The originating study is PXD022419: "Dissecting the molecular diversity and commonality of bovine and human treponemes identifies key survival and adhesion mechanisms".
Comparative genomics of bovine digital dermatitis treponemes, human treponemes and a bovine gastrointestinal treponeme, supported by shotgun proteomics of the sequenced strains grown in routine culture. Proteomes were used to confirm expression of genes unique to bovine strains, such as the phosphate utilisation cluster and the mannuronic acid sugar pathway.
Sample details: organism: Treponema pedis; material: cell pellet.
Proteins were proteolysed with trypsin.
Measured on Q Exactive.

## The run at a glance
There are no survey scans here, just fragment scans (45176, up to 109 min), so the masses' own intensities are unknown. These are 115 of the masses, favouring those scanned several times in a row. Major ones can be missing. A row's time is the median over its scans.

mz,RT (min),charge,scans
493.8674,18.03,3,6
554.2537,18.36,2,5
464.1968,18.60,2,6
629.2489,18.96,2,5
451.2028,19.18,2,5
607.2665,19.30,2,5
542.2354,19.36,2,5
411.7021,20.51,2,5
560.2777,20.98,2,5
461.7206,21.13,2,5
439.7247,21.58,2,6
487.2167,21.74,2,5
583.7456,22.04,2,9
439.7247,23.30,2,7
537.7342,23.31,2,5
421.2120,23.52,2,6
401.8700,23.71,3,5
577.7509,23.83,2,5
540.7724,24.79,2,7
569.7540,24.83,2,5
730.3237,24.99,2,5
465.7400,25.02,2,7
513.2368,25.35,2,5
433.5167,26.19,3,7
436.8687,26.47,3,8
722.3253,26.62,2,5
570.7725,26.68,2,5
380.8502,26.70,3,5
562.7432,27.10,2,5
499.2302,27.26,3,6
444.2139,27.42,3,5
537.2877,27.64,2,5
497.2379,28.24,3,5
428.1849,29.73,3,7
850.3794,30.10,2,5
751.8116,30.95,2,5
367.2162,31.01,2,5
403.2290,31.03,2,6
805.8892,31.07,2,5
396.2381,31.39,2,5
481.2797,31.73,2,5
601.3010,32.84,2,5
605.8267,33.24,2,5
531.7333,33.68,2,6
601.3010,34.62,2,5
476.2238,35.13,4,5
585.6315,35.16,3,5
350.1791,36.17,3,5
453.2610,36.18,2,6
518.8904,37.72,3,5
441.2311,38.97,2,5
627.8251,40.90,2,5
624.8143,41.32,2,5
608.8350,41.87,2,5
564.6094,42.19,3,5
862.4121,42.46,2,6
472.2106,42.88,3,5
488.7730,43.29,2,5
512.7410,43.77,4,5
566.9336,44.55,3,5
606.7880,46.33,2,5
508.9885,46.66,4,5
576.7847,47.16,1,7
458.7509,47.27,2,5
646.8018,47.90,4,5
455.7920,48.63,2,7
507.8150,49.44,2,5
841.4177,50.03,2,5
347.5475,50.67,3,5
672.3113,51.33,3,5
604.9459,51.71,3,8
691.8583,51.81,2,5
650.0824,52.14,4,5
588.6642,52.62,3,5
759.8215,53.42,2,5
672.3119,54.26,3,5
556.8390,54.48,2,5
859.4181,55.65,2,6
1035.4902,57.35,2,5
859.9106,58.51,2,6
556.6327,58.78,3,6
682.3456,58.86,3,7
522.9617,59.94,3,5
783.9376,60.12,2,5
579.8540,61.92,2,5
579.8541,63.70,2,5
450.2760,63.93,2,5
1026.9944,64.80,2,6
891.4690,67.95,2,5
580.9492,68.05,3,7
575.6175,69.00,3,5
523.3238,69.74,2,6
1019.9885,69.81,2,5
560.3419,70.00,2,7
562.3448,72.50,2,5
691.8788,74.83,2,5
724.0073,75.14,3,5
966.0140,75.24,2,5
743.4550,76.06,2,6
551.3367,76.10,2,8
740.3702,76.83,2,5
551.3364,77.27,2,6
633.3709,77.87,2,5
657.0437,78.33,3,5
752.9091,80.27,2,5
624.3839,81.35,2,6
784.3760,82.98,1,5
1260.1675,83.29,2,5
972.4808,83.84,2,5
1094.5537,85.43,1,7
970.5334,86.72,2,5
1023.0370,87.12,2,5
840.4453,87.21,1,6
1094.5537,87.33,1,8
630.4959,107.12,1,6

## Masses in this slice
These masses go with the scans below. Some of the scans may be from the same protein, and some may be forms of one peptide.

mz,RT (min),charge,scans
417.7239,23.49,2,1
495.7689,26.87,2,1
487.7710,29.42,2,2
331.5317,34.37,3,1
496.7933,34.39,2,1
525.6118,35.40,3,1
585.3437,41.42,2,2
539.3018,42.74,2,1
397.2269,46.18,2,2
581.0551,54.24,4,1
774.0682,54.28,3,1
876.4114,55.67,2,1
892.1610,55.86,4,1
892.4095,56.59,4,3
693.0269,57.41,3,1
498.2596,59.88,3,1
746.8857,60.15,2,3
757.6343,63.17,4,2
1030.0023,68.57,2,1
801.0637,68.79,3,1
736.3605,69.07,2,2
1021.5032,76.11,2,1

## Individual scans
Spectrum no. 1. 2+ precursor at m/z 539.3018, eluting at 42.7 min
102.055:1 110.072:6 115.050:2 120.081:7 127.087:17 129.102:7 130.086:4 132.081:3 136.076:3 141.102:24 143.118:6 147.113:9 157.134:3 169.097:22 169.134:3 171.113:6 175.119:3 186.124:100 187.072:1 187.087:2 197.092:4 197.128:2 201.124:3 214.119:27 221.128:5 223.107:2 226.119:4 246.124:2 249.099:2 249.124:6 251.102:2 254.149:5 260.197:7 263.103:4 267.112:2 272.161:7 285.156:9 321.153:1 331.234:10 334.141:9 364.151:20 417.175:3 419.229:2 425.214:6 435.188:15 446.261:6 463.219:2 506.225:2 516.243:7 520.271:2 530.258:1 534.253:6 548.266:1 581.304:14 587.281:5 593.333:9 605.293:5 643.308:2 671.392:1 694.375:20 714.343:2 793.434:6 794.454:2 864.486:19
Explained peaks: 147.113 y(1) +K, 260.197 y(2) +I, 331.234 y(3) +A, 446.261 y(4) +D, 593.333 y(5) +F, 694.375 y(6) +T, 864.486 y(8) +AV, 214.119 b(2) +NV, 285.156 b(3) +A, 129.102 y(1)-H2O, 130.086 y(1)-NH3, 197.092 b(2)-NH3, 186.124 a(2), 143.118 int VA-CO, 171.113 int VA, 187.072 int DA, 201.124 int VT, 221.128 int TF-CO, 249.124 int TF, 254.149 int AVT-H2O, 263.103 int FD, 272.161 int AVT, 334.141 int FDA, 364.151 int TFD, 419.229 int AVTF, 435.188 int TFDA, 463.219 int VTFD, 120.081 immonium F
First choice: NVAVTFDAIK
Conf.: confident, 99%

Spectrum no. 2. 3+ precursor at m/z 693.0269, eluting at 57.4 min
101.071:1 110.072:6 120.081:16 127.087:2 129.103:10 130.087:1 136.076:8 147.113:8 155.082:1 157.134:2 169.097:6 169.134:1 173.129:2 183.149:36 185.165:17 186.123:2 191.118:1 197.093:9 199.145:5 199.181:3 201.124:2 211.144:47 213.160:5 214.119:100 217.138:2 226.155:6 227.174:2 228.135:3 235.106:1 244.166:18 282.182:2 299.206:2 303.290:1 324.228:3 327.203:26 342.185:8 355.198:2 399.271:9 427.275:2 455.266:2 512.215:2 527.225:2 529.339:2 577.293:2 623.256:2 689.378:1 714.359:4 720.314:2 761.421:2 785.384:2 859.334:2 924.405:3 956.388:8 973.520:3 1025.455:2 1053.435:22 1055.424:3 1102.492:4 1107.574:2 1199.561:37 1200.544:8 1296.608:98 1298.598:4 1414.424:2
Explained peaks: 147.113 y(1) +K, 244.166 y(2) +P, 577.293 y(5) +GFE, 714.359 y(6) +H, 785.384 y(7) +A, 1102.492 y(10) +GME, 1199.561 y(11) +P, 1296.608 y(12) +P, 214.119 b(2) +VN, 327.203 b(3) +I, 129.103 y(1)-H2O, 130.087 y(1)-NH3, 226.155 y(2)-H2O, 355.198 y(3)-H2O, 197.093 b(2)-NH3, 186.123 a(2), 299.206 a(3), 127.087 int PG-CO, 155.082 int PG, 183.149 int PI-CO, 199.181 int II-CO, 211.144 int PI, 227.174 int II, 228.135 int NI, 324.228 int PII, 342.185 int IMP, 455.266 int IMPI, 512.215 int PPGME, 110.072 immonium H, 120.081 immonium F
First choice: VNIMPIIPPGMEAHGFEPK
Conf.: confident, 99%

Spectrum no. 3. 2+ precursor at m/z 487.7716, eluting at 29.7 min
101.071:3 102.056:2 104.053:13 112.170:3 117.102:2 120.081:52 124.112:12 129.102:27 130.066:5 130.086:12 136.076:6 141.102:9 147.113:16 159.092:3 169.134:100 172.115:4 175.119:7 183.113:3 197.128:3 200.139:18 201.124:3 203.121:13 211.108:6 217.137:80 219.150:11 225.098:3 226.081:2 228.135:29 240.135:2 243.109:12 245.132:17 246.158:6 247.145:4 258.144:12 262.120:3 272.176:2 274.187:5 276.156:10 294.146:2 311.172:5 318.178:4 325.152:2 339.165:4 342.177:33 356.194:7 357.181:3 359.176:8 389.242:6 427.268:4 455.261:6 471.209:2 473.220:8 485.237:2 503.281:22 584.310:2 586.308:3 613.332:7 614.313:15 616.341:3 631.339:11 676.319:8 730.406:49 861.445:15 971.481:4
Explained peaks: 147.113 y(1) +K, 276.156 y(2) +E, 389.242 y(3) +I, 503.281 y(4) +N, 631.339 y(5) +Q, 730.406 y(6) +V, 861.445 y(7) +M, 245.132 b(2) +IM, 586.308 b(5) +VQN, 129.102 y(1)-H2O, 130.086 y(1)-NH3, 258.144 y(2)-H2O, 613.332 y(5)-H2O, 614.313 y(5)-NH3, 217.137 a(2), 342.177 int VQN, 356.194 int QNI, 359.176 int MVQ, 455.261 int VQNI, 473.220 int MVQN, 485.237 int QNIE, 101.071 immonium Q, 102.056 immonium E, 104.053 immonium M
First choice: IMVQNIEK
Conf.: confident, 99%

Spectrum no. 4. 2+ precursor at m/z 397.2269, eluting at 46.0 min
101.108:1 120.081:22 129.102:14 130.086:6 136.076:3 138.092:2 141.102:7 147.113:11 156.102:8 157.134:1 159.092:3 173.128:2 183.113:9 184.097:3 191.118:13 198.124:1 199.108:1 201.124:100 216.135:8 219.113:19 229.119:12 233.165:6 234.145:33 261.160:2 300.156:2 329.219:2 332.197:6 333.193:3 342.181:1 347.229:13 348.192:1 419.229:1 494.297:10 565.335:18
Explained peaks: 147.113 y(1) +K, 234.145 y(2) +S, 347.229 y(3) +L, 494.297 y(4) +F, 565.335 y(5) +A, 229.119 b(2) +DL, 300.156 b(3) +A, 129.102 y(1)-H2O, 130.086 y(1)-NH3, 216.135 y(2)-H2O, 329.219 y(3)-H2O, 201.124 a(2), 191.118 int AF-CO, 219.113 int AF, 233.165 int FL-CO, 261.160 int FL, 332.197 int LAF, 348.192 int FLS, 419.229 int AFLS, 101.108 immonium K, 120.081 immonium F
First choice: DLAFLSK
Conf.: probable, 90%

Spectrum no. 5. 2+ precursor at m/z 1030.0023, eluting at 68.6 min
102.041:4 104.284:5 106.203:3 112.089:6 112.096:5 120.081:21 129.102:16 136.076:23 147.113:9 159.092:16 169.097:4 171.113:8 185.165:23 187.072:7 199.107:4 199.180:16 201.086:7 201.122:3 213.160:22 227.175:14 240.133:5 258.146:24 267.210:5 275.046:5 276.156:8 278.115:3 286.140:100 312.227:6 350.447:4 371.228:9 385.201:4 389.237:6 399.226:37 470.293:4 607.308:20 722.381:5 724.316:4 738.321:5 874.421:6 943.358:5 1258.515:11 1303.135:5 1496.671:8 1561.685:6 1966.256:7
Explained peaks: 147.113 y(1) +K, 276.156 y(2) +E, 389.237 y(3) +L, 187.072 b(2) +AD, 286.140 b(3) +V, 399.226 b(4) +L, 129.102 y(1)-H2O, 371.228 y(3)-H2O, 258.146 a(3), 171.113 int GL, 185.165 int VL-CO, 213.160 int VL, 278.115 int YN, 312.227 int VLV, 120.081 immonium F, 136.076 immonium Y, 159.092 immonium W
First choice: ADVLVYNGLDM[+15.9949]EFWLEK with an M+1 precursor
Conf.: likely, 80%
Other possibilities: ADVLVYN[+0.9840]GLDM[+15.9949]EFWLEK (unlikely, 10%)

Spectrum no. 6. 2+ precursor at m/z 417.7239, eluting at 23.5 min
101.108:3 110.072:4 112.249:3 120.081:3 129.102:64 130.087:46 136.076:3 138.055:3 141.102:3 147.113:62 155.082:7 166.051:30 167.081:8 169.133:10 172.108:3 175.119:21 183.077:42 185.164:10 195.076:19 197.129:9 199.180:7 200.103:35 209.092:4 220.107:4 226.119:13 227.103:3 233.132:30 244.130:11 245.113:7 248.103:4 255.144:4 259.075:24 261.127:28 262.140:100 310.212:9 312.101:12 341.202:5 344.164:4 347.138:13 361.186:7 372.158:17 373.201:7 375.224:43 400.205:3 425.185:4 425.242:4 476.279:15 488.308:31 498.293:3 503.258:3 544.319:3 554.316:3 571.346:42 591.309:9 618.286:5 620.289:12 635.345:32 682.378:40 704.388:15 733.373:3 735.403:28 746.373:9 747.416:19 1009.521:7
Explained peaks: 147.113 y(1) +K, 262.140 y(2) +D, 375.224 y(3) +L, 488.308 y(4) +L, 635.345 y(5) +M[+15.9949], 200.103 b(2) +AQ, 347.138 b(3) +M[+15.9949], 129.102 y(1)-H2O, 130.087 y(1)-NH3, 244.130 y(2)-H2O, 245.113 y(2)-NH3, 571.346 y(5)-CH4SO, 746.373 y(6)-NH3, 373.201 y(6)-H2O++, 183.077 b(2)-NH3, 172.108 a(2), 233.132 int M[+15.9949]L-CO, 261.127 int M[+15.9949]L, 101.108 immonium K
First choice: AQM[+15.9949]LLDK
Conf.: confident, 99%

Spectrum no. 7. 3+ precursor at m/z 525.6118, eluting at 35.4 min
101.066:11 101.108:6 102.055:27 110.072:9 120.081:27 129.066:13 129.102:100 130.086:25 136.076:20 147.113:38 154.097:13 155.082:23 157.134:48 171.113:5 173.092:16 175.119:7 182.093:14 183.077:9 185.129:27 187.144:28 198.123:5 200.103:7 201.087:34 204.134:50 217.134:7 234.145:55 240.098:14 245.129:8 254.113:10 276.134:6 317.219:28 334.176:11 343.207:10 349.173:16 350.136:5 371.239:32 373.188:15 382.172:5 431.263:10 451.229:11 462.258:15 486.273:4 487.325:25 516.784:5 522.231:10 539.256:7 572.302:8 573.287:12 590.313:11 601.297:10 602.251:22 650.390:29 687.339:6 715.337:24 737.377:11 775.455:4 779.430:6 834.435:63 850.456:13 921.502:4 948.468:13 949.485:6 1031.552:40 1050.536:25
Explained peaks: 147.113 y(1) +K, 234.145 y(2) +S, 349.173 y(3) +D, 462.258 y(4) +L, 590.313 y(5) +Q, 737.377 y(6) +F, 834.435 y(7) +P, 948.468 y(8) +N, 185.129 b(2) +LA, 129.102 y(1)-H2O, 130.086 y(1)-NH3, 572.302 y(5)-H2O, 573.287 y(5)-NH3, 687.339 y(12)-NH3++, 157.134 a(2), 373.188 int PFQ, 486.273 int PFQL, 601.297 int PFQLD, 101.108 immonium K, 102.055 immonium E, 120.081 immonium F
First choice: LAEQGKNPFQLDSK
Conf.: confident, 99%
Probable co-eluting peptide: QAAEYGLLGK, 2+, precursor 525.29. Ions: 200.103 b(2), 204.134 y(2), 317.219 y(3), 487.325 y(5), 650.390 y(6), 779.430 y(7), 921.502 y(9)

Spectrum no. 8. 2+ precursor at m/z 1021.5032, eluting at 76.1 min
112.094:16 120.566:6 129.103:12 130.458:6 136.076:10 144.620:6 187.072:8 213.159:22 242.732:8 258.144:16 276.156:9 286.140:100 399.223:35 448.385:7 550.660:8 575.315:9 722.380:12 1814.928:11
Explained peaks: 276.156 y(2) +EK, 575.315 y(4) +WL, 722.380 y(5) +F, 187.072 b(2) +AD, 286.140 b(3) +V, 399.223 b(4) +L, 129.103 y(1)-H2O, 258.144 a(3), 213.159 int VL, 136.076 immonium Y
First choice: ADVLVYNGLDMEFWLEK
Conf.: probable, 90%

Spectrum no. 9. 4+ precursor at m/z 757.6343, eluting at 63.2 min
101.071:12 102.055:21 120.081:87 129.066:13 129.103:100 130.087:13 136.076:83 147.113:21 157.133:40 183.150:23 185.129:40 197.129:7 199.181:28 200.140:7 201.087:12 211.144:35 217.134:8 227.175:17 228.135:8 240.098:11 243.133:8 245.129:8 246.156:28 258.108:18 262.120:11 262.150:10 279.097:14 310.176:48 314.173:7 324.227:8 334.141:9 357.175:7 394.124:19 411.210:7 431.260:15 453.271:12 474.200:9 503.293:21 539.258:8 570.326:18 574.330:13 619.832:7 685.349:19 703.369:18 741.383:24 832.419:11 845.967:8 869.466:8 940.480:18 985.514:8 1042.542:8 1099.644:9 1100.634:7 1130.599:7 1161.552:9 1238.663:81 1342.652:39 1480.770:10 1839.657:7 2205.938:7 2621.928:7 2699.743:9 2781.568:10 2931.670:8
Explained peaks: 147.113 y(1) +K, 310.176 y(2) +Y, 570.326 y(4) +FI, 685.349 y(5) +D, 869.466 y(7) +IA, 1130.599 y(9) +FN, 1342.652 y(11) +PD, 185.129 b(2) +LA, 314.173 b(3) +E, 741.383 b(7), 985.514 b(9) +PF, 129.103 y(1)-H2O, 130.087 y(1)-NH3, 411.210 b(8)-NH3++, 940.480 b(17)-H2O++, 157.133 a(2), 334.141 int ADF, 357.175 int QLD, 474.200 int PDFN, 101.071 immonium Q, 102.055 immonium E, 120.081 immonium F, 136.076 immonium Y
First choice: LAEQGKNPFQLDSKEPDFNIADFIYK
Conf.: probable, 90%
Probable co-eluting peptide: YDDYLYFKDTLEEAGALSR, 3+, precursor 757.03. Ions: 262.150 y(2), 279.097 b(2), 394.124 b(3), 503.293 y(5), 574.330 y(6), 703.369 y(7), 832.419 y(8)

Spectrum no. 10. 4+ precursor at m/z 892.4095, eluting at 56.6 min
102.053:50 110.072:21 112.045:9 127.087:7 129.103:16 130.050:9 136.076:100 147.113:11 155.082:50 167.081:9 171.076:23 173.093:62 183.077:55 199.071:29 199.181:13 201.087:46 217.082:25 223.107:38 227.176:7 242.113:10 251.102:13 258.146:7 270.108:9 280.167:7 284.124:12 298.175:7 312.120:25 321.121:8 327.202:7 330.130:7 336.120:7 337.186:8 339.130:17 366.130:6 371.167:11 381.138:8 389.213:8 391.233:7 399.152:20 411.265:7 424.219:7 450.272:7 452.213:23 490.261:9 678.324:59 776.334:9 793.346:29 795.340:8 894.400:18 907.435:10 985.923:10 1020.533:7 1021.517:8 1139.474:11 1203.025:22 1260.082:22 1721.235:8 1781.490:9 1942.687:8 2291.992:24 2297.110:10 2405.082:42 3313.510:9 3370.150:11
Explained peaks: 147.113 y(1) +K, 389.213 y(3) +NQ, 490.261 y(4) +T, 678.324 y(6) +GM, 793.346 y(7) +N[+0.9840], 894.400 y(8) +T, 1139.474 y(10) +NM, 985.923 y(17)++, 2291.992 y(20) +AYS, 2405.082 y(21) +I, 201.087 b(2) +EA, 330.130 b(3) +E, 129.103 y(1)-H2O, 258.146 y(2)-NH3, 776.334 y(7)-NH3, 183.077 b(2)-H2O, 312.120 b(3)-H2O, 399.152 b(4)-H2O, 102.053 a(1), 173.093 a(2), 127.087 int GP-CO, 155.082 int GP, 199.071 int ES-H2O, 199.181 int II-CO, 217.082 int ES, 223.107 int SY-CO, 227.176 int II, 242.113 int GPS, 251.102 int SY, 270.108 int DGP, 280.167 int PSI-H2O, 298.175 int PSI, 336.120 int YDG, 366.130 int SYD, 110.072 immonium H, 136.076 immonium Y
First choice: EAESYDGPSIIIAYSHC[+57.0215]INHGINMTN[+0.9840]GMTNQK
Conf.: probable, 90%

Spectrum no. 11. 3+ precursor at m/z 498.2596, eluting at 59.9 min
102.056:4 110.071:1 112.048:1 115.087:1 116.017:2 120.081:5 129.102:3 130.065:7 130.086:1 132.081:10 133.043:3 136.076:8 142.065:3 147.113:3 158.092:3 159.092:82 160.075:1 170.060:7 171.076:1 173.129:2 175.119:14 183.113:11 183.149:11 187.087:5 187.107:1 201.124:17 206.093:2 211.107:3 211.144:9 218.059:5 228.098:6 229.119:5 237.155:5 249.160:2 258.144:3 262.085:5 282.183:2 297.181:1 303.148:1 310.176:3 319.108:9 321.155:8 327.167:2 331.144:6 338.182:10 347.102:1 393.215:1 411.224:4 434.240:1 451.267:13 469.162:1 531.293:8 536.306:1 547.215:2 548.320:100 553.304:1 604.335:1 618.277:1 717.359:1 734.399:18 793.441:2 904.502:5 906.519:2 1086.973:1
Explained peaks: 175.119 y(1) +R, 338.182 y(2) +Y, 451.267 y(3) +L, 548.320 y(4) +P, 734.399 y(5) +W, 904.502 y(7) +GL, 229.119 b(2) +EV, 158.092 y(1)-NH3, 321.155 y(2)-NH3, 434.240 y(3)-NH3, 531.293 y(4)-NH3, 211.107 b(2)-H2O, 310.176 b(3)-H2O, 411.224 b(4)-H2O, 102.056 a(1), 201.124 a(2), 183.149 int PL-CO, 211.144 int PL, 218.059 int C[+57.0215]G, 262.085 int TC[+57.0215], 319.108 int TC[+57.0215]G, 331.144 int C[+57.0215]GL, 133.043 immonium C(cam), 136.076 immonium Y, 159.092 immonium W
First choice: EVVTC[+57.0215]GLWPLYR
Conf.: confident, 99%

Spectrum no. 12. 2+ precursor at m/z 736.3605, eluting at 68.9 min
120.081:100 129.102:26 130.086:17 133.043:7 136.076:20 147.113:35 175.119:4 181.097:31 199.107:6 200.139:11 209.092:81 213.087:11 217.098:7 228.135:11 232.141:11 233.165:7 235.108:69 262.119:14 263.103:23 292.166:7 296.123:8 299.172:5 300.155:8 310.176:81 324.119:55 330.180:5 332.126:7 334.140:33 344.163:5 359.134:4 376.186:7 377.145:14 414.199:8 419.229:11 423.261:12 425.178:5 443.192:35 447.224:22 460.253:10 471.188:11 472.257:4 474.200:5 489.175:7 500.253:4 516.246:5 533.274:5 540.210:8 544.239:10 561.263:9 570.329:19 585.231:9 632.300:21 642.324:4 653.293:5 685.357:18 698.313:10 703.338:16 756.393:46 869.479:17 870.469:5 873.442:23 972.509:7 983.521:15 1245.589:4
Relative to scan 9, this peptide measures about 1555.80 Da lighter. Shared peaks include that scan's y(1), y(2), y(4), y(5) and y(7).
Explained peaks: 147.113 y(1) +K, 310.176 y(2) +Y, 423.261 y(3) +I, 570.329 y(4) +F, 685.357 y(5) +D, 756.393 y(6) +A, 869.479 y(7) +I, 983.521 y(8) +N, 129.102 y(1)-H2O, 130.086 y(1)-NH3, 292.166 y(2)-H2O, 209.092 b(2)-H2O, 324.119 b(3)-H2O, 471.188 b(4)-H2O, 585.231 b(5)-H2O, 698.313 b(6)-H2O, 199.107 a(2), 200.139 int NI-CO, 213.087 int PD, 228.135 int NI, 235.108 int DF-CO, 262.119 int FN, 263.103 int DF, 299.172 int NIA, 300.155 int IAD, 334.140 int ADF, 376.186 int DFI, 377.145 int DFN, 414.199 int NIAD, 447.224 int IADF, 474.200 int PDFN, 120.081 immonium F, 136.076 immonium Y
First choice: EPDFNIADFIYK
Conf.: confident, 99%

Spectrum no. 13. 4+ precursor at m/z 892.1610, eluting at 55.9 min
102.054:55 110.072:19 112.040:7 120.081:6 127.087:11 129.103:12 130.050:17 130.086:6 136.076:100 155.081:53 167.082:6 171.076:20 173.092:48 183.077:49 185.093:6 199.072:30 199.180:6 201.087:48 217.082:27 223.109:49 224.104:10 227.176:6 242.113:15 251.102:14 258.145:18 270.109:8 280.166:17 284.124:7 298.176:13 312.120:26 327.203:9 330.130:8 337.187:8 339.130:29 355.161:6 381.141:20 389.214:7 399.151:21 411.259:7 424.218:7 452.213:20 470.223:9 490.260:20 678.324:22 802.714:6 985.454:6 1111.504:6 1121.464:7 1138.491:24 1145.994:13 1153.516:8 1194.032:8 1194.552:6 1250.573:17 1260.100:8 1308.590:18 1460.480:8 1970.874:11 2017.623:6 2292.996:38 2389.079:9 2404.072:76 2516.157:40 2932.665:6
Compared with scan 10, this peptide measures about 0.99 Da lighter. Recurring here: scan 10's b(2), b(3), y(3), y(4) and y(6). Moved by the same mass: that scan's y(10) to 1138.491, y(21) to 2404.072.
Explained peaks: 389.214 y(3) +NQK, 490.260 y(4) +T, 678.324 y(6) +GM, 1138.491 y(10), 1308.590 y(12) +GI, 985.454 y(17)++, 1145.994 y(20)++ +AYS, 2404.072 y(21) +I, 201.087 b(2) +EA, 330.130 b(3) +E, 129.103 y(1)-H2O, 130.086 y(1)-NH3, 258.145 y(2)-NH3, 1121.464 y(10)-NH3, 1194.032 y(21)-NH3++, 1250.573 y(22)-NH3++, 183.077 b(2)-H2O, 312.120 b(3)-H2O, 399.151 b(4)-H2O, 102.054 a(1), 173.092 a(2), 127.087 int GP-CO, 155.081 int GP, 167.082 int PS-H2O, 185.093 int PS, 199.072 int ES-H2O, 199.180 int II-CO, 217.082 int ES, 223.109 int SY-CO, 224.104 int GPS-H2O, 227.176 int II, 242.113 int GPS, 251.102 int SY, 270.109 int DGP, 280.166 int PSI-H2O, 298.176 int PSI, 411.259 int PSII, 110.072 immonium H, 136.076 immonium Y
First choice: EAESYDGPSIIIAYSHC[+57.0215]INHGINMTNGMTNQK
Conf.: probable, 90%

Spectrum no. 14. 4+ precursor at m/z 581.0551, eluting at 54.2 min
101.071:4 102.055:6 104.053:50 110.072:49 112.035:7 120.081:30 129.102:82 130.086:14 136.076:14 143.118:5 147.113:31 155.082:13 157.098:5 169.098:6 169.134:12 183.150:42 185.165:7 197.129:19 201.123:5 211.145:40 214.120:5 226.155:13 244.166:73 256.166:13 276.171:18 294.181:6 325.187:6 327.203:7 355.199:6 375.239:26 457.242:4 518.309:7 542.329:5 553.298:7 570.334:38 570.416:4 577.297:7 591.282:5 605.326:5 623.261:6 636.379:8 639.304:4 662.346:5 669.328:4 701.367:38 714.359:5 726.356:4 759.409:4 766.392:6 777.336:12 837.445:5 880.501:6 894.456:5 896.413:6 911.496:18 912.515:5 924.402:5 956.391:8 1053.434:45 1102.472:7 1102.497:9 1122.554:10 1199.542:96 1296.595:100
Explained peaks: 147.113 y(1) +K, 244.166 y(2) +P, 577.297 y(5) +GFE, 714.359 y(6) +H, 1102.497 y(10), 1199.542 y(11) +P, 1296.595 y(12) +P, 457.242 b(4), 570.334 b(5) +I, 701.367 b(6) +M, 911.496 b(8) +PI, 129.102 y(1)-H2O, 130.086 y(1)-NH3, 226.155 y(2)-H2O, 355.199 y(3)-H2O, 896.413 y(8)-H2O, 591.282 y(11)-H2O++, 325.187 b(3)-H2O, 553.298 b(5)-NH3, 759.409 b(14)-H2O++, 542.329 a(5), 155.082 int PG, 183.150 int PI-CO, 211.145 int PI, 214.120 int VN, 327.203 int VNI, 623.261 int PGMEAH, 102.055 immonium E, 104.053 immonium M, 110.072 immonium H, 120.081 immonium F
First choice: DKVNIMPIIPPGMEAHGFEPK with an M+1 precursor
Conf.: confident, 99%

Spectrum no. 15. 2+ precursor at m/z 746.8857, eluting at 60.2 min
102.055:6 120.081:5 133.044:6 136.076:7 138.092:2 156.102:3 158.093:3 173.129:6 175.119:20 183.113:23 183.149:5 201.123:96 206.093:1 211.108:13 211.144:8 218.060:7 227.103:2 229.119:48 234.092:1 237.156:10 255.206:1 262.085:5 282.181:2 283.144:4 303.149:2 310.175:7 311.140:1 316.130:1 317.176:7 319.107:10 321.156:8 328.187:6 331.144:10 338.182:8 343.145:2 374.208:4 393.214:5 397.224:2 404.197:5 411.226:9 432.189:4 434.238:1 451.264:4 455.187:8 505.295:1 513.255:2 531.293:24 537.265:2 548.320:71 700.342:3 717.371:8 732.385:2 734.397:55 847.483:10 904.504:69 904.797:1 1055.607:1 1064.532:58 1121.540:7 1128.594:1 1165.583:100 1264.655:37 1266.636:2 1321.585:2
Same neutral mass as scan 11, at another charge and at about the same time. Shared peaks include that scan's b(2), y(1), y(2), y(3), y(4), y(5) and y(7).
Explained peaks: 175.119 y(1) +R, 338.182 y(2) +Y, 451.264 y(3) +L, 548.320 y(4) +P, 734.397 y(5) +W, 847.483 y(6) +L, 904.504 y(7) +G, 1064.532 y(8) +C[+57.0215], 1165.583 y(9) +T, 1264.655 y(10) +V, 229.119 b(2) +EV, 328.187 b(3) +V, 158.093 y(1)-NH3, 321.156 y(2)-NH3, 434.238 y(3)-NH3, 531.293 y(4)-NH3, 717.371 y(5)-NH3, 211.108 b(2)-H2O, 310.175 b(3)-H2O, 411.226 b(4)-H2O, 102.055 a(1), 201.123 a(2), 183.149 int PL-CO, 211.144 int PL, 218.060 int C[+57.0215]G, 234.092 int TC[+57.0215]-CO, 262.085 int TC[+57.0215], 319.107 int TC[+57.0215]G, 331.144 int C[+57.0215]GL, 374.208 int PLY, 397.224 int LWP, 432.189 int TC[+57.0215]GL, 133.044 immonium C(cam), 136.076 immonium Y
First choice: EVVTC[+57.0215]GLWPLYR
Conf.: confident, 99%

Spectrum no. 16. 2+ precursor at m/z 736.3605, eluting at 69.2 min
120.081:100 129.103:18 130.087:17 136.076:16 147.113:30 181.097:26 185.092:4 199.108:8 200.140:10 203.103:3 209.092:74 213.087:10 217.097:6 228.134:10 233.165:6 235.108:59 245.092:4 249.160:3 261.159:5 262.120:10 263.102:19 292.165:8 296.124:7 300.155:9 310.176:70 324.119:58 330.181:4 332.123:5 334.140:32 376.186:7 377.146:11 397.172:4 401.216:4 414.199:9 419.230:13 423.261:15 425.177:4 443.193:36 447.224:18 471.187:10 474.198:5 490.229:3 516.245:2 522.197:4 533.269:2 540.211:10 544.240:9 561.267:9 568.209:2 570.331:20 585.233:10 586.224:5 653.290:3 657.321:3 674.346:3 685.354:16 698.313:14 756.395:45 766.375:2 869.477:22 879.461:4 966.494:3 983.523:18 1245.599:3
Same precursor as scan 12 and at about the same time. Shared peaks include scan 12's y(1), y(2), y(3), y(4), y(5), y(6), y(7) and y(8).
Explained peaks: 147.113 y(1) +K, 310.176 y(2) +Y, 423.261 y(3) +I, 570.331 y(4) +F, 685.354 y(5) +D, 756.395 y(6) +A, 869.477 y(7) +I, 983.523 y(8) +N, 129.103 y(1)-H2O, 130.087 y(1)-NH3, 292.165 y(2)-H2O, 966.494 y(8)-NH3, 209.092 b(2)-H2O, 324.119 b(3)-H2O, 471.187 b(4)-H2O, 585.233 b(5)-H2O, 698.313 b(6)-H2O, 199.108 a(2), 185.092 int PD-CO, 200.140 int NI-CO, 213.087 int PD, 228.134 int NI, 233.165 int FI-CO, 235.108 int DF-CO, 261.159 int FI, 262.120 int FN, 263.102 int DF, 300.155 int IAD, 334.140 int ADF, 376.186 int DFI, 377.146 int DFN, 414.199 int NIAD, 447.224 int IADF, 474.198 int PDFN, 490.229 int DFNI, 120.081 immonium F, 136.076 immonium Y
First choice: EPDFNIADFIYK
Conf.: confident, 99%

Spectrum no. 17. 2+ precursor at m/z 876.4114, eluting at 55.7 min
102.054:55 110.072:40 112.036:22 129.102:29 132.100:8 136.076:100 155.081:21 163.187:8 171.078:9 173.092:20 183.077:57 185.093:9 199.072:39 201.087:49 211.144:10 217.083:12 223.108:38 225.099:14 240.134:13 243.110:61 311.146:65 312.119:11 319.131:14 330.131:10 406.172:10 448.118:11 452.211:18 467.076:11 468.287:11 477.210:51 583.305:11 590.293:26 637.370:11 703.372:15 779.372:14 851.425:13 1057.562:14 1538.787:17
Relative to scan 10, this peptide measures about 1814.80 Da lighter. Recurring here: scan 10's b(2) and b(3). Moved by the same mass: that scan's y(21) to 590.293 (y(5) here).
Explained peaks: 243.110 y(2) +SH, 406.172 y(3) +Y, 477.210 y(4) +A, 590.293 y(5) +I, 703.372 y(6) +I, 1057.562 y(10), 201.087 b(2) +EA, 330.131 b(3) +E, 225.099 y(2)-H2O, 183.077 b(2)-H2O, 312.119 b(3)-H2O, 102.054 a(1), 173.092 a(2), 155.081 int GP, 185.093 int PS, 199.072 int ES-H2O, 217.083 int ES, 110.072 immonium H, 136.076 immonium Y
First choice: EAESYDGPSIIIAYSH
Conf.: confident, 99%

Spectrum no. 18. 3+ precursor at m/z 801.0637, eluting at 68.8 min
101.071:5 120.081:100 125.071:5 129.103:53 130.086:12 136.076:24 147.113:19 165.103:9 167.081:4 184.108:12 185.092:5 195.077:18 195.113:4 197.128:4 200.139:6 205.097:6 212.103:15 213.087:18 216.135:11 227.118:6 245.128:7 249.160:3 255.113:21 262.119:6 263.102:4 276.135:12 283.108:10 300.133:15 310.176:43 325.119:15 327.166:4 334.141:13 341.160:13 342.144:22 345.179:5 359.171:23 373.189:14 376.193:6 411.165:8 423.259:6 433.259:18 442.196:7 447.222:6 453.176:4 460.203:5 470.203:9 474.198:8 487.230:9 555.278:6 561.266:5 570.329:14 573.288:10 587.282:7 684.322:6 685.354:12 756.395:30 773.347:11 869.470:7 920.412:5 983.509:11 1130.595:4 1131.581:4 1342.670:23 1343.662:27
Against scan 9, the neutral mass is about 626.34 Da lighter. Recurring here: scan 9's y(1), y(2), y(4), y(5), y(7), y(9) and y(11). Moved by the same mass: scan 9's b(9) to 359.171 (b(3) here).
Explained peaks: 147.113 y(1) +K, 310.176 y(2) +Y, 423.259 y(3) +I, 570.329 y(4) +F, 685.354 y(5) +D, 756.395 y(6) +A, 869.470 y(7) +I, 983.509 y(8) +N, 1130.595 y(9) +F, 1342.670 y(11) +PD, 212.103 b(2) +NP, 359.171 b(3) +F, 487.230 b(4) +Q, 129.103 y(1)-H2O, 130.086 y(1)-NH3, 195.077 b(2)-NH3, 341.160 b(3)-H2O, 342.144 b(3)-NH3, 470.203 b(4)-NH3, 184.108 a(2), 185.092 int PD-CO, 213.087 int PD, 216.135 int SK, 245.128 int PF, 262.119 int FN, 263.102 int DF, 276.135 int FQ, 327.166 int SKE-H2O, 334.141 int ADF, 345.179 int SKE, 373.189 int PFQ, 447.222 int IADF, 460.203 int DSKE, 474.198 int PDFN, 587.282 int PDFNI, 101.071 immonium Q, 120.081 immonium F, 136.076 immonium Y, 1343.662 y(11) iso1
First choice: NPFQLDSKEPDFNIADFIYK
Conf.: confident, 99%

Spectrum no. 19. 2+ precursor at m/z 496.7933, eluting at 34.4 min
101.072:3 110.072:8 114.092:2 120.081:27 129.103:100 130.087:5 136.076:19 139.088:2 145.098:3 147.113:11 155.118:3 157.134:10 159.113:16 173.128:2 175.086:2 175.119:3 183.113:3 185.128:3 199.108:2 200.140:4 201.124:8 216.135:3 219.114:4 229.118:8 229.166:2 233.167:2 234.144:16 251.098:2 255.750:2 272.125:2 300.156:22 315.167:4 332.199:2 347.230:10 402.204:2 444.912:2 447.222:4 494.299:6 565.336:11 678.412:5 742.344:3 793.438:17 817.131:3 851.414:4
Relative to scan 4, this peptide measures about 199.13 Da heavier. Shared peaks include scan 4's y(1), y(2), y(3), y(4) and y(5).
Explained peaks: 147.113 y(1) +K, 234.144 y(2) +S, 347.230 y(3) +L, 494.299 y(4) +F, 565.336 y(5) +A, 678.412 y(6) +L, 793.438 y(7) +D, 200.140 b(2) +AK, 315.167 b(3) +D, 129.103 y(1)-H2O, 130.087 y(1)-NH3, 216.135 y(2)-H2O, 183.113 b(2)-NH3, 300.156 int DLA, 332.199 int LAF, 447.222 int DLAF, 120.081 immonium F
First choice: AKDLAFLSK
Conf.: confident, 99%

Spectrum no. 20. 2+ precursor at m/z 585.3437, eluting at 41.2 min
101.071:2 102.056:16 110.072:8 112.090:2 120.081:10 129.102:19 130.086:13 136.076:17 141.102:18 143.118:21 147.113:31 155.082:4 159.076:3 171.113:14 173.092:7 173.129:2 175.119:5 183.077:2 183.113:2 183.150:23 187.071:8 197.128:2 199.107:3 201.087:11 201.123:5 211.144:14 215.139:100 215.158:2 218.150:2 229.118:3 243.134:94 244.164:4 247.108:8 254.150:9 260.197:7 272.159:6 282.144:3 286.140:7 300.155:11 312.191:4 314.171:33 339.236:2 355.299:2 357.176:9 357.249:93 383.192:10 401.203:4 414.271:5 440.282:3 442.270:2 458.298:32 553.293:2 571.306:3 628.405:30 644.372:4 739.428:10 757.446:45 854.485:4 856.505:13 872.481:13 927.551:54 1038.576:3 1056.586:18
Explained peaks: 147.113 y(1) +K, 260.197 y(2) +I, 357.249 y(3) +P, 458.298 y(4) +T, 628.405 y(6) +GI, 757.446 y(7) +E, 856.505 y(8) +V, 927.551 y(9) +A, 1056.586 y(10) +E, 243.134 b(2) +IE, 314.171 b(3) +A, 129.102 y(1)-H2O, 130.086 y(1)-NH3, 440.282 y(4)-H2O, 739.428 y(7)-H2O, 1038.576 y(10)-H2O, 215.139 a(2), 143.118 int AV-CO, 159.076 int EG-CO, 171.113 int AV, 173.092 int EA-CO, 183.077 int EA-H2O, 183.150 int PI-CO, 187.071 int EG, 199.107 int TP, 201.087 int EA, 201.123 int VE-CO, 211.144 int PI, 229.118 int VE, 254.150 int GIT-H2O, 272.159 int GIT, 282.144 int EAV-H2O, 286.140 int VEG, 300.155 int EAV, 312.191 int ITP, 357.176 int AVEG, 401.203 int EGIT, 102.056 immonium E
First choice: IEAVEGITPIK
Conf.: confident, 99%

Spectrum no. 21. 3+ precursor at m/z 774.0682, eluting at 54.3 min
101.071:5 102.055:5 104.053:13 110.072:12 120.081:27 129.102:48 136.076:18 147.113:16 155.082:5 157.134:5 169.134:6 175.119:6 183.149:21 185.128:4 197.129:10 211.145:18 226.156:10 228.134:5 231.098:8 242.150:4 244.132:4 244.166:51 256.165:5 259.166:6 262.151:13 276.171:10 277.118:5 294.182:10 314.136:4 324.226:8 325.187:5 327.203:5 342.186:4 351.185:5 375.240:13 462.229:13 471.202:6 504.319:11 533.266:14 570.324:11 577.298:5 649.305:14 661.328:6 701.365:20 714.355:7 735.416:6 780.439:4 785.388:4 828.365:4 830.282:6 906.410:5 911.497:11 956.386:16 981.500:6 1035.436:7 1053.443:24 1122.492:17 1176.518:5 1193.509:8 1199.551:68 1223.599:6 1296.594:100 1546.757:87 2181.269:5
Against scan 2, the neutral mass is about 243.12 Da heavier. Recurring here: that scan's y(1), y(2), y(5), y(6), y(7), y(11) and y(12). Moved by the same mass: that scan's b(3) to 570.324 (b(5) here).
Explained peaks: 147.113 y(1) +K, 244.166 y(2) +P, 577.298 y(5) +GFE, 714.355 y(6) +H, 785.388 y(7) +A, 1199.551 y(11), 1296.594 y(12) +P, 244.132 b(2) +DK, 570.324 b(5) +VNI, 701.365 b(6) +M, 351.185 b(6)++, 911.497 b(8) +PI, 129.102 y(1)-H2O, 226.156 y(2)-H2O, 325.187 b(3)-H2O, 342.186 b(6)-H2O++, 155.082 int PG, 183.149 int PI-CO, 211.145 int PI, 228.134 int NI, 324.226 int PII, 327.203 int VNI, 102.055 immonium E, 104.053 immonium M, 110.072 immonium H, 120.081 immonium F
First choice: DKVNIMPIIPPGMEAHGFEPK
Conf.: confident, 99%
Probable co-eluting peptide: FEM[+15.9949]AYNGIAIASENMQAAESR, 3+, precursor 773.68. Ions: 175.119 y(1), 262.151 y(2), 277.118 b(2), 462.229 y(4), 533.266 y(5), 661.328 y(6), 906.410 y(8)

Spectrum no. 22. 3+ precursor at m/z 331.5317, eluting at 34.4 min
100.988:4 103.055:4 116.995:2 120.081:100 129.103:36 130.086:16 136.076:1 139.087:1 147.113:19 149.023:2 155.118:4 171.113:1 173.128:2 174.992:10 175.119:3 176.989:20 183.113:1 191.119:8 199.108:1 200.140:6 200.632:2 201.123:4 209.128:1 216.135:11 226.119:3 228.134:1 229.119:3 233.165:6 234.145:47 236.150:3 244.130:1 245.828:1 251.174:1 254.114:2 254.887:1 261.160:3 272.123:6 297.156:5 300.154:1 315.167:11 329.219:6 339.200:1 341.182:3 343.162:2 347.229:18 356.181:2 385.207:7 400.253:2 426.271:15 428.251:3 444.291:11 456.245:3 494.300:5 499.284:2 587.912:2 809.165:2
Same neutral mass as scan 19, at another charge and at about the same time. The peaks in common include that scan's b(2), b(3), y(1), y(2), y(3) and y(4).
Explained peaks: 147.113 y(1) +K, 234.145 y(2) +S, 347.229 y(3) +L, 494.300 y(4) +F, 200.140 b(2) +AK, 315.167 b(3) +D, 428.251 b(4) +L, 499.284 b(5) +A, 129.103 y(1)-H2O, 130.086 y(1)-NH3, 216.135 y(2)-H2O, 329.219 y(3)-H2O, 183.113 b(2)-NH3, 297.156 b(3)-H2O, 400.253 a(4), 173.128 int LS-CO, 201.123 int LS, 229.119 int DL, 233.165 int FL-CO, 244.130 int KD, 261.160 int FL, 300.154 int DLA, 120.081 immonium F
First choice: AKDLAFLSK
Conf.: confident, 99%

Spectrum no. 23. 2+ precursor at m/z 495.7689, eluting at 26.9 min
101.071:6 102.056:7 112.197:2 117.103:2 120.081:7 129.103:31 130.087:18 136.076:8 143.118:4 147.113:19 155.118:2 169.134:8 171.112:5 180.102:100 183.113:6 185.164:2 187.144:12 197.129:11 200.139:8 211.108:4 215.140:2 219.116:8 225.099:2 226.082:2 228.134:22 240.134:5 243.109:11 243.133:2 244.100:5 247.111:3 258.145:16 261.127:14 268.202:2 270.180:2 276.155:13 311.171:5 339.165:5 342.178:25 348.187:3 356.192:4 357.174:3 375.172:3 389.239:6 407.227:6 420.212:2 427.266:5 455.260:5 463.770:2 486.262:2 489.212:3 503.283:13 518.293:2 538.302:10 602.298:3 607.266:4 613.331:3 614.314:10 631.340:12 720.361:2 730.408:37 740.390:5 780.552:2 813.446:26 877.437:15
Compared with scan 3, this peptide measures about 15.99 Da heavier. Shared peaks include scan 3's y(1), y(2), y(3), y(4), y(5) and y(6). Moved by the same mass: scan 3's b(2) to 261.127, b(5) to 602.298, y(7) to 877.437.
Explained peaks: 147.113 y(1) +K, 276.155 y(2) +E, 389.239 y(3) +I, 503.283 y(4) +N, 631.340 y(5) +Q, 730.408 y(6) +V, 877.437 y(7) +M[+15.9949], 261.127 b(2) +IM[+15.9949], 602.298 b(5) +VQN, 129.103 y(1)-H2O, 130.087 y(1)-NH3, 258.145 y(2)-H2O, 613.331 y(5)-H2O, 614.314 y(5)-NH3, 813.446 y(7)-CH4SO, 197.129 b(2)-CH4SO, 538.302 b(5)-CH4SO, 463.770 parent-CH4SO++, 342.178 int VQN, 356.192 int QNI, 375.172 int M[+15.9949]VQ, 455.260 int VQNI, 489.212 int M[+15.9949]VQN, 101.071 immonium Q, 102.056 immonium E
First choice: IM[+15.9949]VQNIEK
Conf.: confident, 99%

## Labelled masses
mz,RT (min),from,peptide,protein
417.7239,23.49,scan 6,AQM[+15.9949]LLDK,Pyruvate ferredoxin/flavodoxin oxidoreductase (S6A867)
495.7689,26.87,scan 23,IM[+15.9949]VQNIEK,ABC transporter substrate-binding protein (S5ZNJ6)
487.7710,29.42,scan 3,IMVQNIEK,ABC transporter substrate-binding protein (S5ZNJ6)
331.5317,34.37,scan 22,AKDLAFLSK,ABC transporter substrate-binding protein (S5ZNJ6)
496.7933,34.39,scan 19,AKDLAFLSK,ABC transporter substrate-binding protein (S5ZNJ6)
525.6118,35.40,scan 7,LAEQGKNPFQLDSK,Pyruvate ferredoxin/flavodoxin oxidoreductase (S6A867)
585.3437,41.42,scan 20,IEAVEGITPIK,ABC transporter substrate-binding protein (S5ZNJ6)
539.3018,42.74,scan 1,NVAVTFDAIK,ABC transporter substrate-binding protein (S5ZNJ6)
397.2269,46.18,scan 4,DLAFLSK,ABC transporter substrate-binding protein (S5ZNJ6)
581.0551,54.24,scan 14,DKVNIMPIIPPGMEAHGFEPK with an M+1 precursor,ABC transporter substrate-binding protein (S5ZNJ6)
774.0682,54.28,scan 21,DKVNIMPIIPPGMEAHGFEPK,ABC transporter substrate-binding protein (S5ZNJ6)
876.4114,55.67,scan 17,EAESYDGPSIIIAYSH,Pyruvate ferredoxin/flavodoxin oxidoreductase (S6A867)
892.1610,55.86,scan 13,EAESYDGPSIIIAYSHC[+57.0215]INHGINMTNGMTNQK,Pyruvate ferredoxin/flavodoxin oxidoreductase (S6A867)
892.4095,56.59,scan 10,EAESYDGPSIIIAYSHC[+57.0215]INHGINMTN[+0.9840]GMTNQK,Pyruvate ferredoxin/flavodoxin oxidoreductase (S6A867)
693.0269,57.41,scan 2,VNIMPIIPPGMEAHGFEPK,ABC transporter substrate-binding protein (S5ZNJ6)
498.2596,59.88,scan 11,EVVTC[+57.0215]GLWPLYR,Pyruvate ferredoxin/flavodoxin oxidoreductase (S6A867)
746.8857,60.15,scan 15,EVVTC[+57.0215]GLWPLYR,Pyruvate ferredoxin/flavodoxin oxidoreductase (S6A867)
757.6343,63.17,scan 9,LAEQGKNPFQLDSKEPDFNIADFIYK,Pyruvate ferredoxin/flavodoxin oxidoreductase (S6A867)
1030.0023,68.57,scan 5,ADVLVYNGLDM[+15.9949]EFWLEK with an M+1 precursor (uncertain),ABC transporter substrate-binding protein (S5ZNJ6)
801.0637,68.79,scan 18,NPFQLDSKEPDFNIADFIYK,Pyruvate ferredoxin/flavodoxin oxidoreductase (S6A867)
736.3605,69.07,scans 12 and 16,EPDFNIADFIYK,Pyruvate ferredoxin/flavodoxin oxidoreductase (S6A867)
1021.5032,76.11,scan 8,ADVLVYNGLDMEFWLEK,ABC transporter substrate-binding protein (S5ZNJ6)

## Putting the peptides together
- Scans 1, 2, 3, 4, 5, 8, 14, 19, 20, 21, 22 and 23: 8 peptides of ABC transporter substrate-binding protein (TPE_1665, S5ZNJ6, Treponema pedis). These scans cover residues 33-42, 51-97, 110-120 and 166-173 of its 319 residues.
- Scans 6, 7, 9, 10, 11, 12, 13, 15, 16, 17 and 18: 8 peptides of Pyruvate ferredoxin/flavodoxin oxidoreductase (TPE_0803, S6A867, Treponema pedis). These scans cover residues 1064-1107, 1112-1137 and 1152-1158 of its 1178 residues.